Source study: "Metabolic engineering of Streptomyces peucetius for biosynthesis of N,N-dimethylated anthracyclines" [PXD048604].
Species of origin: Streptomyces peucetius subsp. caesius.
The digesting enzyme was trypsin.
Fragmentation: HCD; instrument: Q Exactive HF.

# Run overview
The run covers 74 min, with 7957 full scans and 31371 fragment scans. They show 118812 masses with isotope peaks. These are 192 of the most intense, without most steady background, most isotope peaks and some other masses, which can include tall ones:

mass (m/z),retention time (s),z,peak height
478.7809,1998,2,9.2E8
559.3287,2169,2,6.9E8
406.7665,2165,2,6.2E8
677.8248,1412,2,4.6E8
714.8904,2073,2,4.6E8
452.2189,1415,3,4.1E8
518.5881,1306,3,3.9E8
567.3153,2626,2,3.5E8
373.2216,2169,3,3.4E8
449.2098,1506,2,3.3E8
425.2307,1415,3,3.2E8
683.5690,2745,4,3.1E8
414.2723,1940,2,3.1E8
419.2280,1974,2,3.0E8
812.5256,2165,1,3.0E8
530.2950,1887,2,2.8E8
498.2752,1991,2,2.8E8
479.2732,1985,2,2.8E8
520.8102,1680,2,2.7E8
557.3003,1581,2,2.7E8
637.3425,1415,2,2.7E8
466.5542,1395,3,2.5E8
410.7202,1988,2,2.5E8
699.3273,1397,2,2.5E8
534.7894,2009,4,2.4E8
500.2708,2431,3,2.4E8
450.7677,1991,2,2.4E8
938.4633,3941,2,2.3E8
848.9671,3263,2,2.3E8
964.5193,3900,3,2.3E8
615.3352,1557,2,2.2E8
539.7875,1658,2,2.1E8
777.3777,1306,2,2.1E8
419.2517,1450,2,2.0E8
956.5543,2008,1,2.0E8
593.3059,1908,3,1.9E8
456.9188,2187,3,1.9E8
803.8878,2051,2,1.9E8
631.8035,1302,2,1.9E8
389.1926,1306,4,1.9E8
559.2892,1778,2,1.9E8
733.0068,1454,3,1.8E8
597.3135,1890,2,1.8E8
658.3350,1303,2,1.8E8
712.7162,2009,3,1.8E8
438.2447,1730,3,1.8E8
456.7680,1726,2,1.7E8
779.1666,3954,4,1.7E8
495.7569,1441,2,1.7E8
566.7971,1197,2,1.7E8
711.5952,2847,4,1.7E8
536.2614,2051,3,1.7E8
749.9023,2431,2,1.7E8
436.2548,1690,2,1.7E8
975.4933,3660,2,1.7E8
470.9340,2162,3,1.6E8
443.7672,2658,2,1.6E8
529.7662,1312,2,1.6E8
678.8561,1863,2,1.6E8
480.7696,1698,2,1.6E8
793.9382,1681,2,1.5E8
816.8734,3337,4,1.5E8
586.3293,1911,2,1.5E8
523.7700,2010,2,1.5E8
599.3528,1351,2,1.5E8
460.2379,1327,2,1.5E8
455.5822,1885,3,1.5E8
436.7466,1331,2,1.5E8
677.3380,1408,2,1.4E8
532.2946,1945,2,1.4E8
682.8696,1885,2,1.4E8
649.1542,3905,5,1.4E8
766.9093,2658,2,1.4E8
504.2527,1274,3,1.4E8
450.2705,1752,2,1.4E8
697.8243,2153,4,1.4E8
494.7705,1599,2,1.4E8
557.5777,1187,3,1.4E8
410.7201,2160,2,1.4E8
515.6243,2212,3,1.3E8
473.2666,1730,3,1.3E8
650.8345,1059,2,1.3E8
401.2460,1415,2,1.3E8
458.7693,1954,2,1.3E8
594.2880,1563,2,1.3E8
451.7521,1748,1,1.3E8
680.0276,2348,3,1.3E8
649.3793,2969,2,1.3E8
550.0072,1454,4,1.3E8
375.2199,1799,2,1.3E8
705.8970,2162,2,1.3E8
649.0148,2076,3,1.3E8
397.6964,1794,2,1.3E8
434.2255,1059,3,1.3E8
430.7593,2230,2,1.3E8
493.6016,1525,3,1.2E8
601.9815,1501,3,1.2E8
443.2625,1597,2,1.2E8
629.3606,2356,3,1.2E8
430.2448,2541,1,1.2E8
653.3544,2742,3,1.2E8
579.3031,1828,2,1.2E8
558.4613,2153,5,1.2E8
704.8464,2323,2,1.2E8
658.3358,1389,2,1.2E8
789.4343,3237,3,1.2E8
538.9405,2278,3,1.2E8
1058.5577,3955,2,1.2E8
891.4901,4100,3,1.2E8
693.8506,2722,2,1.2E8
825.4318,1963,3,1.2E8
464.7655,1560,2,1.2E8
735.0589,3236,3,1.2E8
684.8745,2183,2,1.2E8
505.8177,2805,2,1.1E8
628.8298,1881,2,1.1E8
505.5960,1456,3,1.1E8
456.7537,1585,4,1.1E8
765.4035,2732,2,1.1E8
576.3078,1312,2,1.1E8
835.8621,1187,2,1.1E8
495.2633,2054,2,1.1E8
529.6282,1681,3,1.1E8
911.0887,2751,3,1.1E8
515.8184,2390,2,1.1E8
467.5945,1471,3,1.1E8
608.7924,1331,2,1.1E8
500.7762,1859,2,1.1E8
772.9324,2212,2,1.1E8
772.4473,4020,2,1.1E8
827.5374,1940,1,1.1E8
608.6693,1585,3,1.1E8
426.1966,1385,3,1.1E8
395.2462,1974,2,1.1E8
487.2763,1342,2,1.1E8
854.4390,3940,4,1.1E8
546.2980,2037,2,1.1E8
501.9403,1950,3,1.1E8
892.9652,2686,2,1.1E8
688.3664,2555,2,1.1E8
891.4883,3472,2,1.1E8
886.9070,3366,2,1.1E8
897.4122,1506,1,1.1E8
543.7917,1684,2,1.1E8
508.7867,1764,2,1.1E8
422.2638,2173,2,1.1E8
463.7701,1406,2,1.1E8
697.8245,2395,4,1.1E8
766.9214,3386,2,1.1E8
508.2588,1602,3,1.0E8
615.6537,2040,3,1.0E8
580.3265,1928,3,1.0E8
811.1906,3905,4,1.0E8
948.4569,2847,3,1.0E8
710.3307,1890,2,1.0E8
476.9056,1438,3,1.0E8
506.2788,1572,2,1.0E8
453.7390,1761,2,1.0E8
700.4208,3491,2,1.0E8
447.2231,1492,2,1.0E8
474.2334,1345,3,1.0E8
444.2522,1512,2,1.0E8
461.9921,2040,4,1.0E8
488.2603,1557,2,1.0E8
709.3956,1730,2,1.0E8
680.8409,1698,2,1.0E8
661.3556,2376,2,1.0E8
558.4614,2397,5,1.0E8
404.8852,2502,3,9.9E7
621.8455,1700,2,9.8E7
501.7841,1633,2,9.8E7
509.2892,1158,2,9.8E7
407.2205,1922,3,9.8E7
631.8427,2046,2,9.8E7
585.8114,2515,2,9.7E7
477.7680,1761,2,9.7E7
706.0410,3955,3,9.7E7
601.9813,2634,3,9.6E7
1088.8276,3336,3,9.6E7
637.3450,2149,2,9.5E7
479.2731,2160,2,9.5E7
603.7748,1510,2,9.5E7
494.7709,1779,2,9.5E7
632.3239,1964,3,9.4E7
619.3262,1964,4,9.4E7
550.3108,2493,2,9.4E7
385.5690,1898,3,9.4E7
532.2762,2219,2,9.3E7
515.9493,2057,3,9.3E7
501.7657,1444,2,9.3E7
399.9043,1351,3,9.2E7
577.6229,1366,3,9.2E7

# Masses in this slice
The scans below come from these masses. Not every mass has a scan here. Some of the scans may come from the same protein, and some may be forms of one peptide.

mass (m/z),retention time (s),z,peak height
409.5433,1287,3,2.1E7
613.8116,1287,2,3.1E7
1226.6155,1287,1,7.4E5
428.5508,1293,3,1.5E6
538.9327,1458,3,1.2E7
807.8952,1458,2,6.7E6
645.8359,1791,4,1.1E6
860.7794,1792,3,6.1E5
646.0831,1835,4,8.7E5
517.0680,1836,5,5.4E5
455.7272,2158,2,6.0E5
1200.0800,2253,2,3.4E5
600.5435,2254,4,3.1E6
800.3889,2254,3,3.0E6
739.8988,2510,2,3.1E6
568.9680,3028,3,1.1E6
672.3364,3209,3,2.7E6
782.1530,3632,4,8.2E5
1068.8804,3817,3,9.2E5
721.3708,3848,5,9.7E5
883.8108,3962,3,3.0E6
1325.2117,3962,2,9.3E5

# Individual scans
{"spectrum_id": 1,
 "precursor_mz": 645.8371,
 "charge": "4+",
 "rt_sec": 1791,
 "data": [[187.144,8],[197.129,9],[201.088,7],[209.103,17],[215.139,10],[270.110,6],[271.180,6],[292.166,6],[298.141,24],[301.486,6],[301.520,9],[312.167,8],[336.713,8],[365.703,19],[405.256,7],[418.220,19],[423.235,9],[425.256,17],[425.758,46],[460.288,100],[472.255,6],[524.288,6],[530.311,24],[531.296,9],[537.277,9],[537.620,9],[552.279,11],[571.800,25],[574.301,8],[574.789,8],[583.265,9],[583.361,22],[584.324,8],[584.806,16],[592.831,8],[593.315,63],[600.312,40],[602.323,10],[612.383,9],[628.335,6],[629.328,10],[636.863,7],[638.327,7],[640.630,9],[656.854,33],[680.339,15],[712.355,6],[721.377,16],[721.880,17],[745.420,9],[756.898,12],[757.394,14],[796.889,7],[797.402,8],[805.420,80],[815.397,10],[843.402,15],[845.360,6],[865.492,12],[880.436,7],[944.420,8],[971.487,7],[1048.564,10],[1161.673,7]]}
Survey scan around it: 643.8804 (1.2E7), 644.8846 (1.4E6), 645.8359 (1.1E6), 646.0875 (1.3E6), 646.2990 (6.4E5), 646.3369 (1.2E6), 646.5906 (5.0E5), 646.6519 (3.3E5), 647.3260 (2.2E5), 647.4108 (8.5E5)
Possible peptides:
1. LTAHEQYKPAEIGPTVDENGVRR - 0.99
Identified fragments: 365.703: y6^2, 571.800: y10^2, 600.312: y11^2, 656.854: y12^2, 721.377: y13^2, 756.898: y14^2, 805.420: y15^2, 537.277: y15^3, 215.139: b2, 423.235: b4, 552.279: b5, 680.339: b6, 843.402: b7, 971.487: b8, 584.324: y5-NH3, 197.129: b2-H2O, 187.144: a2, 524.288: a5, 298.141: internal-PAE, 721.880: y13^2 13C, 757.394: y14^2 13C

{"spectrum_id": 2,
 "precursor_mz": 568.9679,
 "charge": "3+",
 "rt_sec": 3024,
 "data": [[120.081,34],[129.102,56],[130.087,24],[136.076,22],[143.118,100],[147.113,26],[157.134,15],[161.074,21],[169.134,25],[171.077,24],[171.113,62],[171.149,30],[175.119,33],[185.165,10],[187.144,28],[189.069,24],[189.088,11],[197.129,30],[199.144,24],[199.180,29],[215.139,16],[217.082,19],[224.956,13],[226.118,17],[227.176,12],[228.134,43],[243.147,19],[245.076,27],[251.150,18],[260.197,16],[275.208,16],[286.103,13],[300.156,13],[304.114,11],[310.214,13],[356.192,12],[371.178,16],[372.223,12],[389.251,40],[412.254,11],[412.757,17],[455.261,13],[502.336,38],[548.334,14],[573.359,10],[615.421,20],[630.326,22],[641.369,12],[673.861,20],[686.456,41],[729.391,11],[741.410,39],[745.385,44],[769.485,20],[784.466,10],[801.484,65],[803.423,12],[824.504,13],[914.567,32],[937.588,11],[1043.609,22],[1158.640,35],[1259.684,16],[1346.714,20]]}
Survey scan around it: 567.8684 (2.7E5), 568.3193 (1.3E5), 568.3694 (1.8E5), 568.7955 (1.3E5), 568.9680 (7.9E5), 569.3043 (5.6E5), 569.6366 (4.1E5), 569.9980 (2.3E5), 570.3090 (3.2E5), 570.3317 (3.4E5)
Possible peptides:
1. VAGMSTDEIDALLNKK - 0.99
Identified fragments: 147.113: y1, 275.208: y2, 389.251: y3, 502.336: y4, 615.421: y5, 686.456: y6, 801.484: y7, 914.567: y8, 1043.609: y9, 1158.640: y10, 1259.684: y11, 1346.714: y12, 673.861: y12^2, 171.113: b2, 228.134: b3, 129.102: y1-H2O, 130.087: y1-NH3, 372.223: y3-NH3, 143.118: a2, 161.074: internal-GM-CO, 171.077: internal-ST-H2O, 189.069: internal-GM, 189.088: internal-ST, 199.180: internal-LL-CO, 217.082: internal-TD, 227.176: internal-LL, 243.147: internal-NK, 245.076: internal-DE, 286.103: internal-STD-H2O, 300.156: internal-IDA, 304.114: internal-STD, 412.254: internal-ALLN

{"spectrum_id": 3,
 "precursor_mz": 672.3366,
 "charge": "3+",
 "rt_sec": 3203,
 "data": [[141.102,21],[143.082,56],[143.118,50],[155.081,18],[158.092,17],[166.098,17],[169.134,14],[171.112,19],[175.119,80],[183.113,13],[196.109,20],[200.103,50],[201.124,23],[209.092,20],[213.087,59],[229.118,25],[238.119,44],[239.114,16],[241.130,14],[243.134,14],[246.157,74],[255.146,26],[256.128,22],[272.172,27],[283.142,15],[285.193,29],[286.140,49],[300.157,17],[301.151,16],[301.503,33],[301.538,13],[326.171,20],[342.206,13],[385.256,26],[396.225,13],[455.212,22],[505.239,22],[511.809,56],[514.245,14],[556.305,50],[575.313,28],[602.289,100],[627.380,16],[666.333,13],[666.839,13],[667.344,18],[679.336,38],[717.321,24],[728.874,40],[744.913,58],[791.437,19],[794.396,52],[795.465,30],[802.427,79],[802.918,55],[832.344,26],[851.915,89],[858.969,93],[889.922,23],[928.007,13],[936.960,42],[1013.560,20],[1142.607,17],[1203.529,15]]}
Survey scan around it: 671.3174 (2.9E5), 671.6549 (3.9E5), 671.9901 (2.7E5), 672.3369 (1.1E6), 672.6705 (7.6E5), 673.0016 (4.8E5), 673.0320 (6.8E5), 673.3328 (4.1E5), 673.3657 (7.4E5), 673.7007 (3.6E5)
Possible peptides:
1. AAGLDMVMDRC[Carbamidomethyl]PAIEIPR - 0.99
Identified fragments: 175.119: y1, 272.172: y2, 385.256: y3, 627.380: y5, 795.465: y7, 556.305: y9^2, 679.336: y11^2, 728.874: y12^2, 794.396: y13^2, 851.915: y14^2, 936.960: y16^2, 143.082: b2, 200.103: b3, 158.092: y1-NH3, 255.146: y2-NH3, 666.333: prec-H2O^3, 286.140: internal-GLD

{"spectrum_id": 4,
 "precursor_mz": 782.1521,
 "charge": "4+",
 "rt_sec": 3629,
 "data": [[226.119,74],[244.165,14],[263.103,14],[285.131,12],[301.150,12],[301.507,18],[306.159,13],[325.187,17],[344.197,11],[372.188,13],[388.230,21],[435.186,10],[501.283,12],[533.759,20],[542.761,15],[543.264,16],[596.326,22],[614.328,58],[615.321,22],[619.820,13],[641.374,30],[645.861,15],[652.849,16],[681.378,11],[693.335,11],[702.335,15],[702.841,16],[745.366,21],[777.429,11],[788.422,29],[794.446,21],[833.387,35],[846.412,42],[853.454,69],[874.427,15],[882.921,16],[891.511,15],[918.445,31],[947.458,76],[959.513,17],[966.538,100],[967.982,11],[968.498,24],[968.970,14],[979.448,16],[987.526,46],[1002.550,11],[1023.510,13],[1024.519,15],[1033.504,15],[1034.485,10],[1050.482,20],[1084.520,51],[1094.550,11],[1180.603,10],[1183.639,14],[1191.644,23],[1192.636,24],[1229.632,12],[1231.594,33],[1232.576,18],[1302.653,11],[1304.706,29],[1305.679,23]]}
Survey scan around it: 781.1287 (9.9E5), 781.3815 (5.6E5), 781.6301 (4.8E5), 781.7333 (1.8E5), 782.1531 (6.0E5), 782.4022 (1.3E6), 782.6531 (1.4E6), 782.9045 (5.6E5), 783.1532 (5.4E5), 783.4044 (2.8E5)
Possible peptides:
1. TAQALRPDLPQVAVFDTAFHTTMPEAAAR - 0.99
Identified fragments: 388.230: y4, 614.328: y6, 745.366: y7, 846.412: y8, 947.458: y9, 1084.520: y10, 542.761: y10^2, 1231.594: y11, 702.335: y13^2, 833.387: y15^2, 882.921: y16^2, 918.445: y17^2, 967.982: y18^2, 301.150: b3, 372.188: b4, 641.374: b6, 853.454: b8, 966.538: b9, 1191.644: b11, 596.326: b11^2, 645.861: b12^2, 681.378: b13^2, 533.759: y10-H2O^2, 693.335: y13-H2O^2, 226.119: internal-PQ, 263.103: internal-FD, 325.187: internal-PQV, 435.186: internal-FDTA, 543.264: y10^2 13C, 702.841: y13^2 13C

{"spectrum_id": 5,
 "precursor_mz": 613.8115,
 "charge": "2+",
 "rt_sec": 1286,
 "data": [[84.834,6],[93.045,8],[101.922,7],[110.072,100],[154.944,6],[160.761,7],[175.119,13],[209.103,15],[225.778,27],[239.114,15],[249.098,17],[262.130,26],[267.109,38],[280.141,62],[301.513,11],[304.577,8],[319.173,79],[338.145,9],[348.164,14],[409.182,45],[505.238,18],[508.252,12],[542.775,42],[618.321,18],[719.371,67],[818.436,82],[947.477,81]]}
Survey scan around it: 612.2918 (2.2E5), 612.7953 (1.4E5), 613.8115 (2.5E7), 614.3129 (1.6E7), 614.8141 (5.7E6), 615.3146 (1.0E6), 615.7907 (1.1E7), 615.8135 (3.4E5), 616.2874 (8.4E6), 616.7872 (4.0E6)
Possible peptides:
1. AAHEVTLADGSR - 0.99
Identified fragments: 175.119: y1, 319.173: y3, 505.238: y5, 618.321: y6, 719.371: y7, 818.436: y8, 947.477: y9, 542.775: y10^2, 280.141: b3, 409.182: b4, 508.252: b5, 262.130: b3-H2O, 209.103: internal-AH, 239.114: internal-HE-CO, 249.098: internal-HE-H2O, 267.109: internal-HE, 338.145: internal-AHE, 110.072: H immonium

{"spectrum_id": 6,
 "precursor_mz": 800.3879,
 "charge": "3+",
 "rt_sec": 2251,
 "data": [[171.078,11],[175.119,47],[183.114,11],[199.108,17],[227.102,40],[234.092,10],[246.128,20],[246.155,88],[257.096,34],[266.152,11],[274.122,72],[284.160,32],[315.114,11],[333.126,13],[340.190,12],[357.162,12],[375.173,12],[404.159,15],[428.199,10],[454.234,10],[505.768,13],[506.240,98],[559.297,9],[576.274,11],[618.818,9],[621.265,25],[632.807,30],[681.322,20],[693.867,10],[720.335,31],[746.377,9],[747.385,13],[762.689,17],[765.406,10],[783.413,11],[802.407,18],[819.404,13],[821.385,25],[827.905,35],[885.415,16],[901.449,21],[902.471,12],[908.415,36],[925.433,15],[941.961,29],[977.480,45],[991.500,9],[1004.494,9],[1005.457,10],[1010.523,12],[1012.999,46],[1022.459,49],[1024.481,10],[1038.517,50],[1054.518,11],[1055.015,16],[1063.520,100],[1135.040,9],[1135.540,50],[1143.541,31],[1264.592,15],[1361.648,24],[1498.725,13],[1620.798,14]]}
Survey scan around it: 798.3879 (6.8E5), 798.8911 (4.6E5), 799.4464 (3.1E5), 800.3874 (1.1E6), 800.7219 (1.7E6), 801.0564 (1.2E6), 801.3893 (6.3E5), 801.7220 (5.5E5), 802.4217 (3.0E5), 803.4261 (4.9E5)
Possible peptides:
1. IC[Carbamidomethyl]TAALDRHPELNSTVDMEAR - 0.99
Identified fragments: 175.119: y1, 246.155: y2, 506.240: y4, 621.265: y5, 720.335: y6, 821.385: y7, 908.415: y8, 1022.459: y9, 1135.540: y10, 1361.648: y12, 681.322: y12^2, 827.905: y14^2, 885.415: y15^2, 941.961: y16^2, 977.480: y17^2, 1063.520: y19^2, 1143.541: y20^2, 762.689: y20^3, 274.122: b2, 375.173: b3, 901.449: b8, 1038.517: b9, 1264.592: b11, 632.807: b11^2, 746.377: b13^2, 1004.494: y18-NH3^2, 1054.518: y19-H2O^2, 1055.015: y19-NH3^2, 357.162: b3-H2O, 428.199: b4-H2O, 246.128: a2, 1010.523: a9, 199.108: internal-PE-CO, 227.102: internal-PE, 315.114: internal-C[Carbamidomethyl]TA-H2O, 333.126: internal-C[Carbamidomethyl]TA, 340.190: internal-PEL, 404.159: internal-C[Carbamidomethyl]TAA, 454.234: internal-PELN

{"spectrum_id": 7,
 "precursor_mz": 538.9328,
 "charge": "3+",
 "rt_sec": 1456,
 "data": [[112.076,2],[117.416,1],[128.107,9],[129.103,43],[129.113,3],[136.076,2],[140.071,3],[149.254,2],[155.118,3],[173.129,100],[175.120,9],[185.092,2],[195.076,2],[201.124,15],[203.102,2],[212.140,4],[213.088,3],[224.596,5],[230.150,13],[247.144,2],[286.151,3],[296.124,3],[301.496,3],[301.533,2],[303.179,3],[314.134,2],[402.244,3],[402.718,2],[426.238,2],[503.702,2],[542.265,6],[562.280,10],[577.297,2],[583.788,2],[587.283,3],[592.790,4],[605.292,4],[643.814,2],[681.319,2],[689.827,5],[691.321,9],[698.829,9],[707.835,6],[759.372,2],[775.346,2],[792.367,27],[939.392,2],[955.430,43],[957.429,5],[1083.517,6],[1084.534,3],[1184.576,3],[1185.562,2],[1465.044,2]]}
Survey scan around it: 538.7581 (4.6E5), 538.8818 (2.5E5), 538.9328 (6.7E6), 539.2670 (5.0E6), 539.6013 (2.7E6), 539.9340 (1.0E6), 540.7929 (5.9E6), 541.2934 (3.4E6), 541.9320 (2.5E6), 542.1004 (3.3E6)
Possible peptides:
1. TVETTKYTEC[Carbamidomethyl]VQR - 0.99
Identified fragments: 175.120: y1, 303.179: y2, 402.244: y3, 562.280: y4, 691.321: y5, 792.367: y6, 955.430: y7, 1083.517: y8, 542.265: y8^2, 1184.576: y9, 592.790: y9^2, 707.835: y11^2, 201.124: b2, 286.151: y2-NH3, 775.346: y6-NH3, 583.788: y9-H2O^2, 698.829: y11-H2O^2, 173.129: a2, 185.092: internal-TT-H2O, 203.102: internal-TT, 212.140: internal-TK-H2O, 230.150: internal-TK, 129.113: R immonium, 136.076: Y immonium

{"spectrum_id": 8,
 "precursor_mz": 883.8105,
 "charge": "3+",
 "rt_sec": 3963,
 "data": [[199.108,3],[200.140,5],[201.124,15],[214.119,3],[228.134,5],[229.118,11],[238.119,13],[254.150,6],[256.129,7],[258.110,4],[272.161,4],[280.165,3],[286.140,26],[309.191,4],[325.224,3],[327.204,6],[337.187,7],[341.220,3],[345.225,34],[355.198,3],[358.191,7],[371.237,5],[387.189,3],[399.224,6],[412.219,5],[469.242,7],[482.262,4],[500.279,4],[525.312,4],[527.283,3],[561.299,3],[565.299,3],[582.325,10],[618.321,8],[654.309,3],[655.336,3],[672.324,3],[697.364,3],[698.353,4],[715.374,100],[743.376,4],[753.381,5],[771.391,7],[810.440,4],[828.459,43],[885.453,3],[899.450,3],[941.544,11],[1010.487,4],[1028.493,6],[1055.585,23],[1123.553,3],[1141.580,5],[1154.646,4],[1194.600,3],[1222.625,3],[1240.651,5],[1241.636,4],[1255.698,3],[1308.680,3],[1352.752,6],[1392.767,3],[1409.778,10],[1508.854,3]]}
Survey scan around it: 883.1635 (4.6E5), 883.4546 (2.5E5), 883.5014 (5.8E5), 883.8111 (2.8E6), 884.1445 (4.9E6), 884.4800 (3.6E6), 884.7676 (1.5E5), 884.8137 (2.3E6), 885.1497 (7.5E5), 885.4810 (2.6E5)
Possible peptides:
1. DLGLTDGVQELVGPTVNILPGTDGIR - 0.99
Identified fragments: 345.225: y3, 561.299: y5, 618.321: y6, 715.374: y7, 358.191: y7^2, 828.459: y8, 941.544: y9, 1055.585: y10, 1154.646: y11, 1255.698: y12, 1352.752: y13, 1409.778: y14, 1508.854: y15, 229.118: b2, 286.140: b3, 399.224: b4, 672.324: b7, 771.391: b8, 899.450: b9, 1028.493: b10, 1141.580: b11, 1240.651: b12, 697.364: y7-H2O, 698.353: y7-NH3, 810.440: y8-H2O, 482.262: b5-H2O, 654.309: b7-H2O, 753.381: b8-H2O, 1010.487: b10-H2O, 1123.553: b11-H2O, 1222.625: b12-H2O, 201.124: a2, 199.108: internal-PT, 200.140: internal-VQ-CO, 214.119: internal-VN, 228.134: internal-VQ, 238.119: internal-GPT-H2O, 254.150: internal-VGP, 256.129: internal-GPT, 258.110: internal-QE, 272.161: internal-GLT, 327.204: internal-VNI, 341.220: internal-NIL, 355.198: internal-VGPT, 387.189: internal-GLTD, 412.219: internal-PTVN

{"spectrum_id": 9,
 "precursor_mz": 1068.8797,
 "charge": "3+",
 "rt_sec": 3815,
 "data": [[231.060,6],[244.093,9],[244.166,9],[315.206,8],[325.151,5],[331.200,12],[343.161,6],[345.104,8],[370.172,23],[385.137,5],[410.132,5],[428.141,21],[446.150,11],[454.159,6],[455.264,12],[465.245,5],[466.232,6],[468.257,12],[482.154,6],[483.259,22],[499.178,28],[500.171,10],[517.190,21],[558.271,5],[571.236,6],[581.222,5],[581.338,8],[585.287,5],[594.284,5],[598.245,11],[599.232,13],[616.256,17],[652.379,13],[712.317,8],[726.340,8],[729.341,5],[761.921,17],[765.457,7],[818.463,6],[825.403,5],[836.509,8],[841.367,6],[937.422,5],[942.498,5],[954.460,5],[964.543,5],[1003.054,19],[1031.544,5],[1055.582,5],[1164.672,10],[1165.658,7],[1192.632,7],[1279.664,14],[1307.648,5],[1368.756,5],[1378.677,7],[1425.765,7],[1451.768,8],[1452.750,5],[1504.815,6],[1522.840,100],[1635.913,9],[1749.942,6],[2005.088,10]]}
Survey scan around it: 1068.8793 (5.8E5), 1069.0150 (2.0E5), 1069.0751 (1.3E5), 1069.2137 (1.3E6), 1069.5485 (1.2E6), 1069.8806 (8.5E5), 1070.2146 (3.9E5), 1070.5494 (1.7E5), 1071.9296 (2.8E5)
Possible peptides:
1. DDNTAVIEVNEPSANLPGGFSLQALAIHSPK - 0.99
Identified fragments: 244.166: y2, 331.200: y3, 468.257: y4, 581.338: y5, 652.379: y6, 765.457: y7, 836.509: y8, 964.543: y9, 1164.672: y11, 1368.756: y13, 1425.765: y14, 1522.840: y15, 761.921: y15^2, 1635.913: y16, 818.463: y16^2, 1749.942: y17, 2005.088: y20, 1003.054: y20^2, 231.060: b2, 345.104: b3, 446.150: b4, 517.190: b5, 616.256: b6, 729.341: b7, 1504.815: y15-H2O, 428.141: b4-H2O, 499.178: b5-H2O, 500.171: b5-NH3, 598.245: b6-H2O, 599.232: b6-NH3, 712.317: b7-NH3, 841.367: b8-NH3, 244.093: internal-NE, 325.151: internal-EVN-H2O, 343.161: internal-EVN, 370.172: internal-PSAN, 483.259: internal-PSANL

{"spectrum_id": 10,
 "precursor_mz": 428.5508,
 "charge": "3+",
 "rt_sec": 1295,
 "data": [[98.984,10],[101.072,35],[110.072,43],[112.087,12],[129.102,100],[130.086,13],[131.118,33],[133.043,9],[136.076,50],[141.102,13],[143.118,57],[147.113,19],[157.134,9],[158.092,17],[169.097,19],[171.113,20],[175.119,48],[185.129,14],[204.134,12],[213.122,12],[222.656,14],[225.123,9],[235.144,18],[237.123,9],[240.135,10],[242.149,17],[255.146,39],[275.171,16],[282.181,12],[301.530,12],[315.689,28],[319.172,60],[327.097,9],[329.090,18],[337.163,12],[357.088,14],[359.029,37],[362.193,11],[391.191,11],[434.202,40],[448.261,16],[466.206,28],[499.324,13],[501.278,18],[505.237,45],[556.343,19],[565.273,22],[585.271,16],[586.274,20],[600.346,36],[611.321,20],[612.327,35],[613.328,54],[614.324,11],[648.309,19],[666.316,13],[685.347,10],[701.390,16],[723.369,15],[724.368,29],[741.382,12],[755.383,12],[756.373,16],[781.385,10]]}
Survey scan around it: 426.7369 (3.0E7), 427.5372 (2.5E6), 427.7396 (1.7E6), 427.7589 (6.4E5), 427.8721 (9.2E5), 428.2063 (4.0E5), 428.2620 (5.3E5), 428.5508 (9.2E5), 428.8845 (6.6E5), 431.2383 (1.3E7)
Possible peptides:
1. AAH[Carbamidomethyl]EVTLADGSR - 0.35
2. [Carbamidomethyl]-AAHEVTLADGSR - 0.35
Identified fragments, assuming the first: 175.119: y1, 319.172: y3, 434.202: y4, 505.237: y5, 337.163: b3, 466.206: b4, 565.273: b5, 666.316: b6, 158.092: y1-NH3, 648.309: b6-H2O, 110.072: H immonium, 112.087: R-NH3 immonium

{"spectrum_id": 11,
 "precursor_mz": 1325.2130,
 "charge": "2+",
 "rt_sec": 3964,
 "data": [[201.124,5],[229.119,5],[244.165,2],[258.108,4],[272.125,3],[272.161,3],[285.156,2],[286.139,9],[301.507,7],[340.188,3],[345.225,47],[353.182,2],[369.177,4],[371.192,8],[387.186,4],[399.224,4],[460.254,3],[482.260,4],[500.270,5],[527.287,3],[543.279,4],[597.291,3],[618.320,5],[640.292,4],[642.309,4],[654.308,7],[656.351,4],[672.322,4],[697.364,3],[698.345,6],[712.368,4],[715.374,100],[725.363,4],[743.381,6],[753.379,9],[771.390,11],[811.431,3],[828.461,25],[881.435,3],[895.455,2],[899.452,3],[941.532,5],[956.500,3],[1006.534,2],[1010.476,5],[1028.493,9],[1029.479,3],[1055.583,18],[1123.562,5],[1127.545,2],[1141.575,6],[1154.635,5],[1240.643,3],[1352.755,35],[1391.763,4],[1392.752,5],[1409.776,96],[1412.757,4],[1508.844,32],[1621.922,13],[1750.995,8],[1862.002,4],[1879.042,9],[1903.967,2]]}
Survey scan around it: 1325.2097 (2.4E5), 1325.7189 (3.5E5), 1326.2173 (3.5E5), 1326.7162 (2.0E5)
The same neutral mass as scan 8, in a different charge state and at about the same time. Shared peaks include that scan's y6, y7, y8, y9, y10, y13, y14 and y15.
Possible peptides:
1. DLGLTDGVQELVGPTVNILPGTDGIR - 0.99
Identified fragments: 345.225: y3, 460.254: y4, 618.320: y6, 715.374: y7, 828.461: y8, 941.532: y9, 1055.583: y10, 1352.755: y13, 1409.776: y14, 1508.844: y15, 1621.922: y16, 1750.995: y17, 1879.042: y18, 229.119: b2, 286.139: b3, 399.224: b4, 500.270: b5, 672.322: b7, 771.390: b8, 899.452: b9, 1028.493: b10, 1141.575: b11, 1240.643: b12, 697.364: y7-H2O, 698.345: y7-NH3, 811.431: y8-NH3, 1391.763: y14-H2O, 1392.752: y14-NH3, 1862.002: y18-NH3, 482.260: b5-H2O, 597.291: b6-H2O, 654.308: b7-H2O, 753.379: b8-H2O, 881.435: b9-H2O, 1010.476: b10-H2O, 1123.562: b11-H2O, 201.124: a2, 258.108: internal-QE, 272.125: internal-DGV, 272.161: internal-GLT, 285.156: internal-GVQ, 353.182: internal-QEL-H2O, 371.192: internal-QEL, 387.186: internal-GLTD

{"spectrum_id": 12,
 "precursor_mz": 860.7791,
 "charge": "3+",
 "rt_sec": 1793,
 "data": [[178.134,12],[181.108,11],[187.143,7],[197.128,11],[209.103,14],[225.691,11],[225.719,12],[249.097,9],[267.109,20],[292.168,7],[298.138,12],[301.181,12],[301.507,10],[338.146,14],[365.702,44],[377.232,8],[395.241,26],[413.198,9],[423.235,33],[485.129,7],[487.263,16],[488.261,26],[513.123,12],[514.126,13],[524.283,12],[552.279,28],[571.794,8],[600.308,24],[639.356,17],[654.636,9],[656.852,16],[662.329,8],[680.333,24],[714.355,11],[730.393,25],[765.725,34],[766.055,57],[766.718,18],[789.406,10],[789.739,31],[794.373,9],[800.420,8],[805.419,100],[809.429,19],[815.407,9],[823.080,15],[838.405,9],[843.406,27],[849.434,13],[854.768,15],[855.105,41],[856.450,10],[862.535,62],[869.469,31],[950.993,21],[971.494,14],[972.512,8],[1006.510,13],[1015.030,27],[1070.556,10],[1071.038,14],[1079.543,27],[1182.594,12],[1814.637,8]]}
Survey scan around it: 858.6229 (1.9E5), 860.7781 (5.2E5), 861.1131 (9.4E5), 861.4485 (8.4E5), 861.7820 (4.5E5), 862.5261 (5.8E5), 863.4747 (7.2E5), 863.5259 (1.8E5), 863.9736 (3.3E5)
Same neutral mass as scan 1, in a different charge state and at about the same time. The peaks in common include scan 1's b6, b7, b8, y6^2, y10^2, y11^2, y12^2 and y15^2.
Possible peptides:
1. LTAHEQYKPAEIGPTVDENGVRR - 0.90
Identified fragments: 301.181: y5^2, 730.393: y6, 365.702: y6^2, 571.794: y10^2, 600.308: y11^2, 656.852: y12^2, 805.419: y15^2, 869.469: y16^2, 950.993: y17^2, 1015.030: y18^2, 1079.543: y19^2, 765.725: y20^3, 823.080: y22^3, 423.235: b4, 552.279: b5, 680.333: b6, 843.406: b7, 971.494: b8, 1182.594: y11-NH3, 1006.510: y18-NH3^2, 1070.556: y19-H2O^2, 1071.038: y19-NH3^2, 197.128: b2-H2O, 662.329: b6-H2O, 413.198: b7-H2O^2, 187.143: a2, 395.241: a4, 524.283: a5, 815.407: a7, 854.768: prec-H2O^3, 855.105: prec-NH3^3, 181.108: internal-AH-CO, 209.103: internal-AH, 249.097: internal-HE-H2O, 267.109: internal-HE, 292.168: internal-YK, 298.138: internal-PAE, 338.146: internal-AHE, 766.055: y20^3 13C

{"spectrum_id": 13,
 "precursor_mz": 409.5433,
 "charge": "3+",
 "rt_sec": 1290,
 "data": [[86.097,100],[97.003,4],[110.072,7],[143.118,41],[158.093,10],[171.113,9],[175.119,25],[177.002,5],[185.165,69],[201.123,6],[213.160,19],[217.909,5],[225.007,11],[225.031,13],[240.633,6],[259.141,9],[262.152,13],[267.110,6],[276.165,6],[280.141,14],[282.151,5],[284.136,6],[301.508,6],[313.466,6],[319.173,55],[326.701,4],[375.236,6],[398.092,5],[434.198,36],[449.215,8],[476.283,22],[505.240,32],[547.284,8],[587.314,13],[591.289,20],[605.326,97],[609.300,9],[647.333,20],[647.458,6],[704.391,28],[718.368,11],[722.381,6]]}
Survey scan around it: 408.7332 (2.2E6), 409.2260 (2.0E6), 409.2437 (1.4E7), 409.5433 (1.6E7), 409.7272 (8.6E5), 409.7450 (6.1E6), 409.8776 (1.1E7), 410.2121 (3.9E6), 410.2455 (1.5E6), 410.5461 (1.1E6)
Same neutral mass as scan 5, at another charge and at about the same time. Recurring here: scan 5's b3, y1, y3 and y5.
Possible peptides:
1. AAHEVTLADGSR - 0.99
Identified fragments: 175.119: y1, 262.152: y2, 319.173: y3, 434.198: y4, 505.240: y5, 280.141: b3, 609.300: b6, 722.381: b7, 158.093: y1-NH3, 591.289: b6-H2O, 201.123: internal-VT, 267.110: internal-HE, 86.097: L/I immonium, 110.072: H immonium
Probably mixed in: IVETVTR, charge 2, m/z 409.24; its peaks: 213.160: b2, 276.165: y2, 375.236: y3, 476.283: y4, 605.326: y5, 704.391: y6

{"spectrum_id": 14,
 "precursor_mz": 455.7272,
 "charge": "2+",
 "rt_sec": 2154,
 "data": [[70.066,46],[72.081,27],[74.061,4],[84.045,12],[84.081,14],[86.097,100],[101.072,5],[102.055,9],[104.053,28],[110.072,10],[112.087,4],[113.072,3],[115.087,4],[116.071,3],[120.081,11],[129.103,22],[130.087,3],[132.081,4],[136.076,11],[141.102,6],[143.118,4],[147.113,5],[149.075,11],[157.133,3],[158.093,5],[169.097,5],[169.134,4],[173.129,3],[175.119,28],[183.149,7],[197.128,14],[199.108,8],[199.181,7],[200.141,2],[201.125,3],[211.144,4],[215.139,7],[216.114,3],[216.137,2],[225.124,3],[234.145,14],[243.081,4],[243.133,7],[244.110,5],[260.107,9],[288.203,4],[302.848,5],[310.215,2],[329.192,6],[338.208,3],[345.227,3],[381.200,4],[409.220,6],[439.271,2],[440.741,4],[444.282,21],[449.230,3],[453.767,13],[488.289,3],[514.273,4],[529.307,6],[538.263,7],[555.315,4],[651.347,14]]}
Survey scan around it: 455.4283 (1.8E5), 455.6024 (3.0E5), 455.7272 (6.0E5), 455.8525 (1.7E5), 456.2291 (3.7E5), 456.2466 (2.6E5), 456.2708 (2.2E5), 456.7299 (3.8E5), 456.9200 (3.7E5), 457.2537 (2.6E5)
Possible peptides:
1. MQIEFSR - 0.98
Identified fragments: 175.119: y1, 409.220: y3, 538.263: y4, 651.347: y5, 260.107: b2, 158.093: y1-NH3, 381.200: y6-H2O^2, 243.081: b2-NH3, 84.045: E-H2O immonium, 86.097: L/I immonium, 101.072: Q immonium, 102.055: E immonium, 104.053: M immonium, 112.087: R-NH3 immonium, 120.081: F immonium

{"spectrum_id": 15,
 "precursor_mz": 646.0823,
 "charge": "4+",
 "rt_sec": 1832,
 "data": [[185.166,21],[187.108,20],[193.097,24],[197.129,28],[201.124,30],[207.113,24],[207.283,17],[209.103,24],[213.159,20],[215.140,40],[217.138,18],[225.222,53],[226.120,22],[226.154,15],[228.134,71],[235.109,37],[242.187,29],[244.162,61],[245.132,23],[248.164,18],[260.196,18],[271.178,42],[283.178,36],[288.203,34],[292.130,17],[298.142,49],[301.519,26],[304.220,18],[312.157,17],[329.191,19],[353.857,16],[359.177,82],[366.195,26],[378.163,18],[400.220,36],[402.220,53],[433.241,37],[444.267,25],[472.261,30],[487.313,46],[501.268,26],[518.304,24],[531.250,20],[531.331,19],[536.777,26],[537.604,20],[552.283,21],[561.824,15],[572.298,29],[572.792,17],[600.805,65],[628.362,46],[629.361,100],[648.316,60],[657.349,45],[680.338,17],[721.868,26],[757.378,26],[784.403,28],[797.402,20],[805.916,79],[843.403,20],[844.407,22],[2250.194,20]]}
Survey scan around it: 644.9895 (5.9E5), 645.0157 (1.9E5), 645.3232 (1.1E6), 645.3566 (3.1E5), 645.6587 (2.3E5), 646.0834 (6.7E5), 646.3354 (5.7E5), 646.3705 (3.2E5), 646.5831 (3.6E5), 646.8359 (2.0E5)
Relative to scan 1, the neutral mass is about 0.98 Da heavier. The peaks in common include that scan's b2, b5, b6 and b7. Moved by the same mass, divided by the ion's charge: scan 1's y6^2 to 366.195, y10^2 to 572.298, y11^2 to 600.805, y12^2 to 657.349, y13^2 to 721.868.
Possible peptides:
1. LTAHEQYKPAEIGPTVDEN[Deamidated]GVRR - 0.98
Identified fragments: 487.313: y4, 244.162: y4^2, 366.195: y6^2, 572.298: y10^2, 600.805: y11^2, 657.349: y12^2, 721.868: y13^2, 757.378: y14^2, 805.916: y15^2, 537.604: y15^3, 215.140: b2, 552.283: b5, 680.338: b6, 843.403: b7, 797.402: y15-NH3^2, 197.129: b2-H2O, 298.142: internal-PAE

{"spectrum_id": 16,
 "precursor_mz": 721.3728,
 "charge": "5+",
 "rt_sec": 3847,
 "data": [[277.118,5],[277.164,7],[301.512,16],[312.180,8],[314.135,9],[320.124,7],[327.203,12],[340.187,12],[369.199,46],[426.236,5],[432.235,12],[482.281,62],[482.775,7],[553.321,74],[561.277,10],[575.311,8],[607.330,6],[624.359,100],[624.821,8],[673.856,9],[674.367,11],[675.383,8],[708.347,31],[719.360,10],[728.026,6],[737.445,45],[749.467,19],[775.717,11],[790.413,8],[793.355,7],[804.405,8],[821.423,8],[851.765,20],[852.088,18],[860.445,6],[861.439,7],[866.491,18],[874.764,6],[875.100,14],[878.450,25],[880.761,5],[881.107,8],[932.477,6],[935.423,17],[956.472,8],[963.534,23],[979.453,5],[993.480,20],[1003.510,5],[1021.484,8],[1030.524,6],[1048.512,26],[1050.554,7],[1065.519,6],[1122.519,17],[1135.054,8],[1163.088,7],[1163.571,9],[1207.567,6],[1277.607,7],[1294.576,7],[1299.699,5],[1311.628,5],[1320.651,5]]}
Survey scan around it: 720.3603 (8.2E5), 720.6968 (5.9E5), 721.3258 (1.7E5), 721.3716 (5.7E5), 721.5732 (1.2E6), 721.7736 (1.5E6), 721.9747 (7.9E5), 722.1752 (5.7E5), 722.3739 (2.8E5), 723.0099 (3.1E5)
Possible peptides:
1. SGPIADHDAALKAVADELAHDGLGLDSPELAAIGHR - 0.90
Identified fragments: 312.180: y2, 369.199: y3, 482.281: y4, 553.321: y5, 277.164: y5^2, 624.359: y6, 737.445: y7, 866.491: y8, 963.534: y9, 1050.554: y10, 426.236: b5, 793.355: b8, 935.423: b10, 1048.512: b11, 673.856: b14^2, 1163.088: b24^2, 775.717: b24^3, 851.765: b26^3, 1320.651: b27^2, 880.761: b27^3, 607.330: y6-NH3, 1311.628: b27-H2O^2, 314.135: internal-SPE, 340.187: internal-PEL

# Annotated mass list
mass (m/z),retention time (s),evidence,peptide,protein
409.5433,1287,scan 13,AAHEVTLADGSR,-
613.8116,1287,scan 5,AAHEVTLADGSR,-
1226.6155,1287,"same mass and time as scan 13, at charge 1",AAHEVTLADGSR,-
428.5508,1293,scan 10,AAH[Carbamidomethyl]EVTLADGSR (only a guess),-
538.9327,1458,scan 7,TVETTKYTEC[Carbamidomethyl]VQR,-
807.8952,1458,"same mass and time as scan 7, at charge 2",TVETTKYTEC[Carbamidomethyl]VQR,-
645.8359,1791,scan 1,LTAHEQYKPAEIGPTVDENGVRR,-
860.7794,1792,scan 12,LTAHEQYKPAEIGPTVDENGVRR,-
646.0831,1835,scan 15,LTAHEQYKPAEIGPTVDEN[Deamidated]GVRR,-
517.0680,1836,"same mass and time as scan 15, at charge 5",LTAHEQYKPAEIGPTVDEN[Deamidated]GVRR,-
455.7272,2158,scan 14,MQIEFSR,-
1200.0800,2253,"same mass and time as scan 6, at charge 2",IC[Carbamidomethyl]TAALDRHPELNSTVDMEAR,-
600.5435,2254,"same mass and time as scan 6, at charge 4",IC[Carbamidomethyl]TAALDRHPELNSTVDMEAR,-
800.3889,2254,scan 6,IC[Carbamidomethyl]TAALDRHPELNSTVDMEAR,-
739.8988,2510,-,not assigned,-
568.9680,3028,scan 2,VAGMSTDEIDALLNKK,ackA
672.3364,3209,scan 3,AAGLDMVMDRC[Carbamidomethyl]PAIEIPR,-
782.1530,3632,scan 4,TAQALRPDLPQVAVFDTAFHTTMPEAAAR,ackA
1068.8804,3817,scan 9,DDNTAVIEVNEPSANLPGGFSLQALAIHSPK,-
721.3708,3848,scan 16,SGPIADHDAALKAVADELAHDGLGLDSPELAAIGHR,ackA
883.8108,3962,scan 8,DLGLTDGVQELVGPTVNILPGTDGIR,-
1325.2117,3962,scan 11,DLGLTDGVQELVGPTVNILPGTDGIR,-

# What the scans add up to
- Scans 2, 4 and 16: 3 peptides of Acetate kinase (ackA, A0ABY6IBV2). These scans cover residues 59-94, 136-164 and 259-274 of its 400 residues.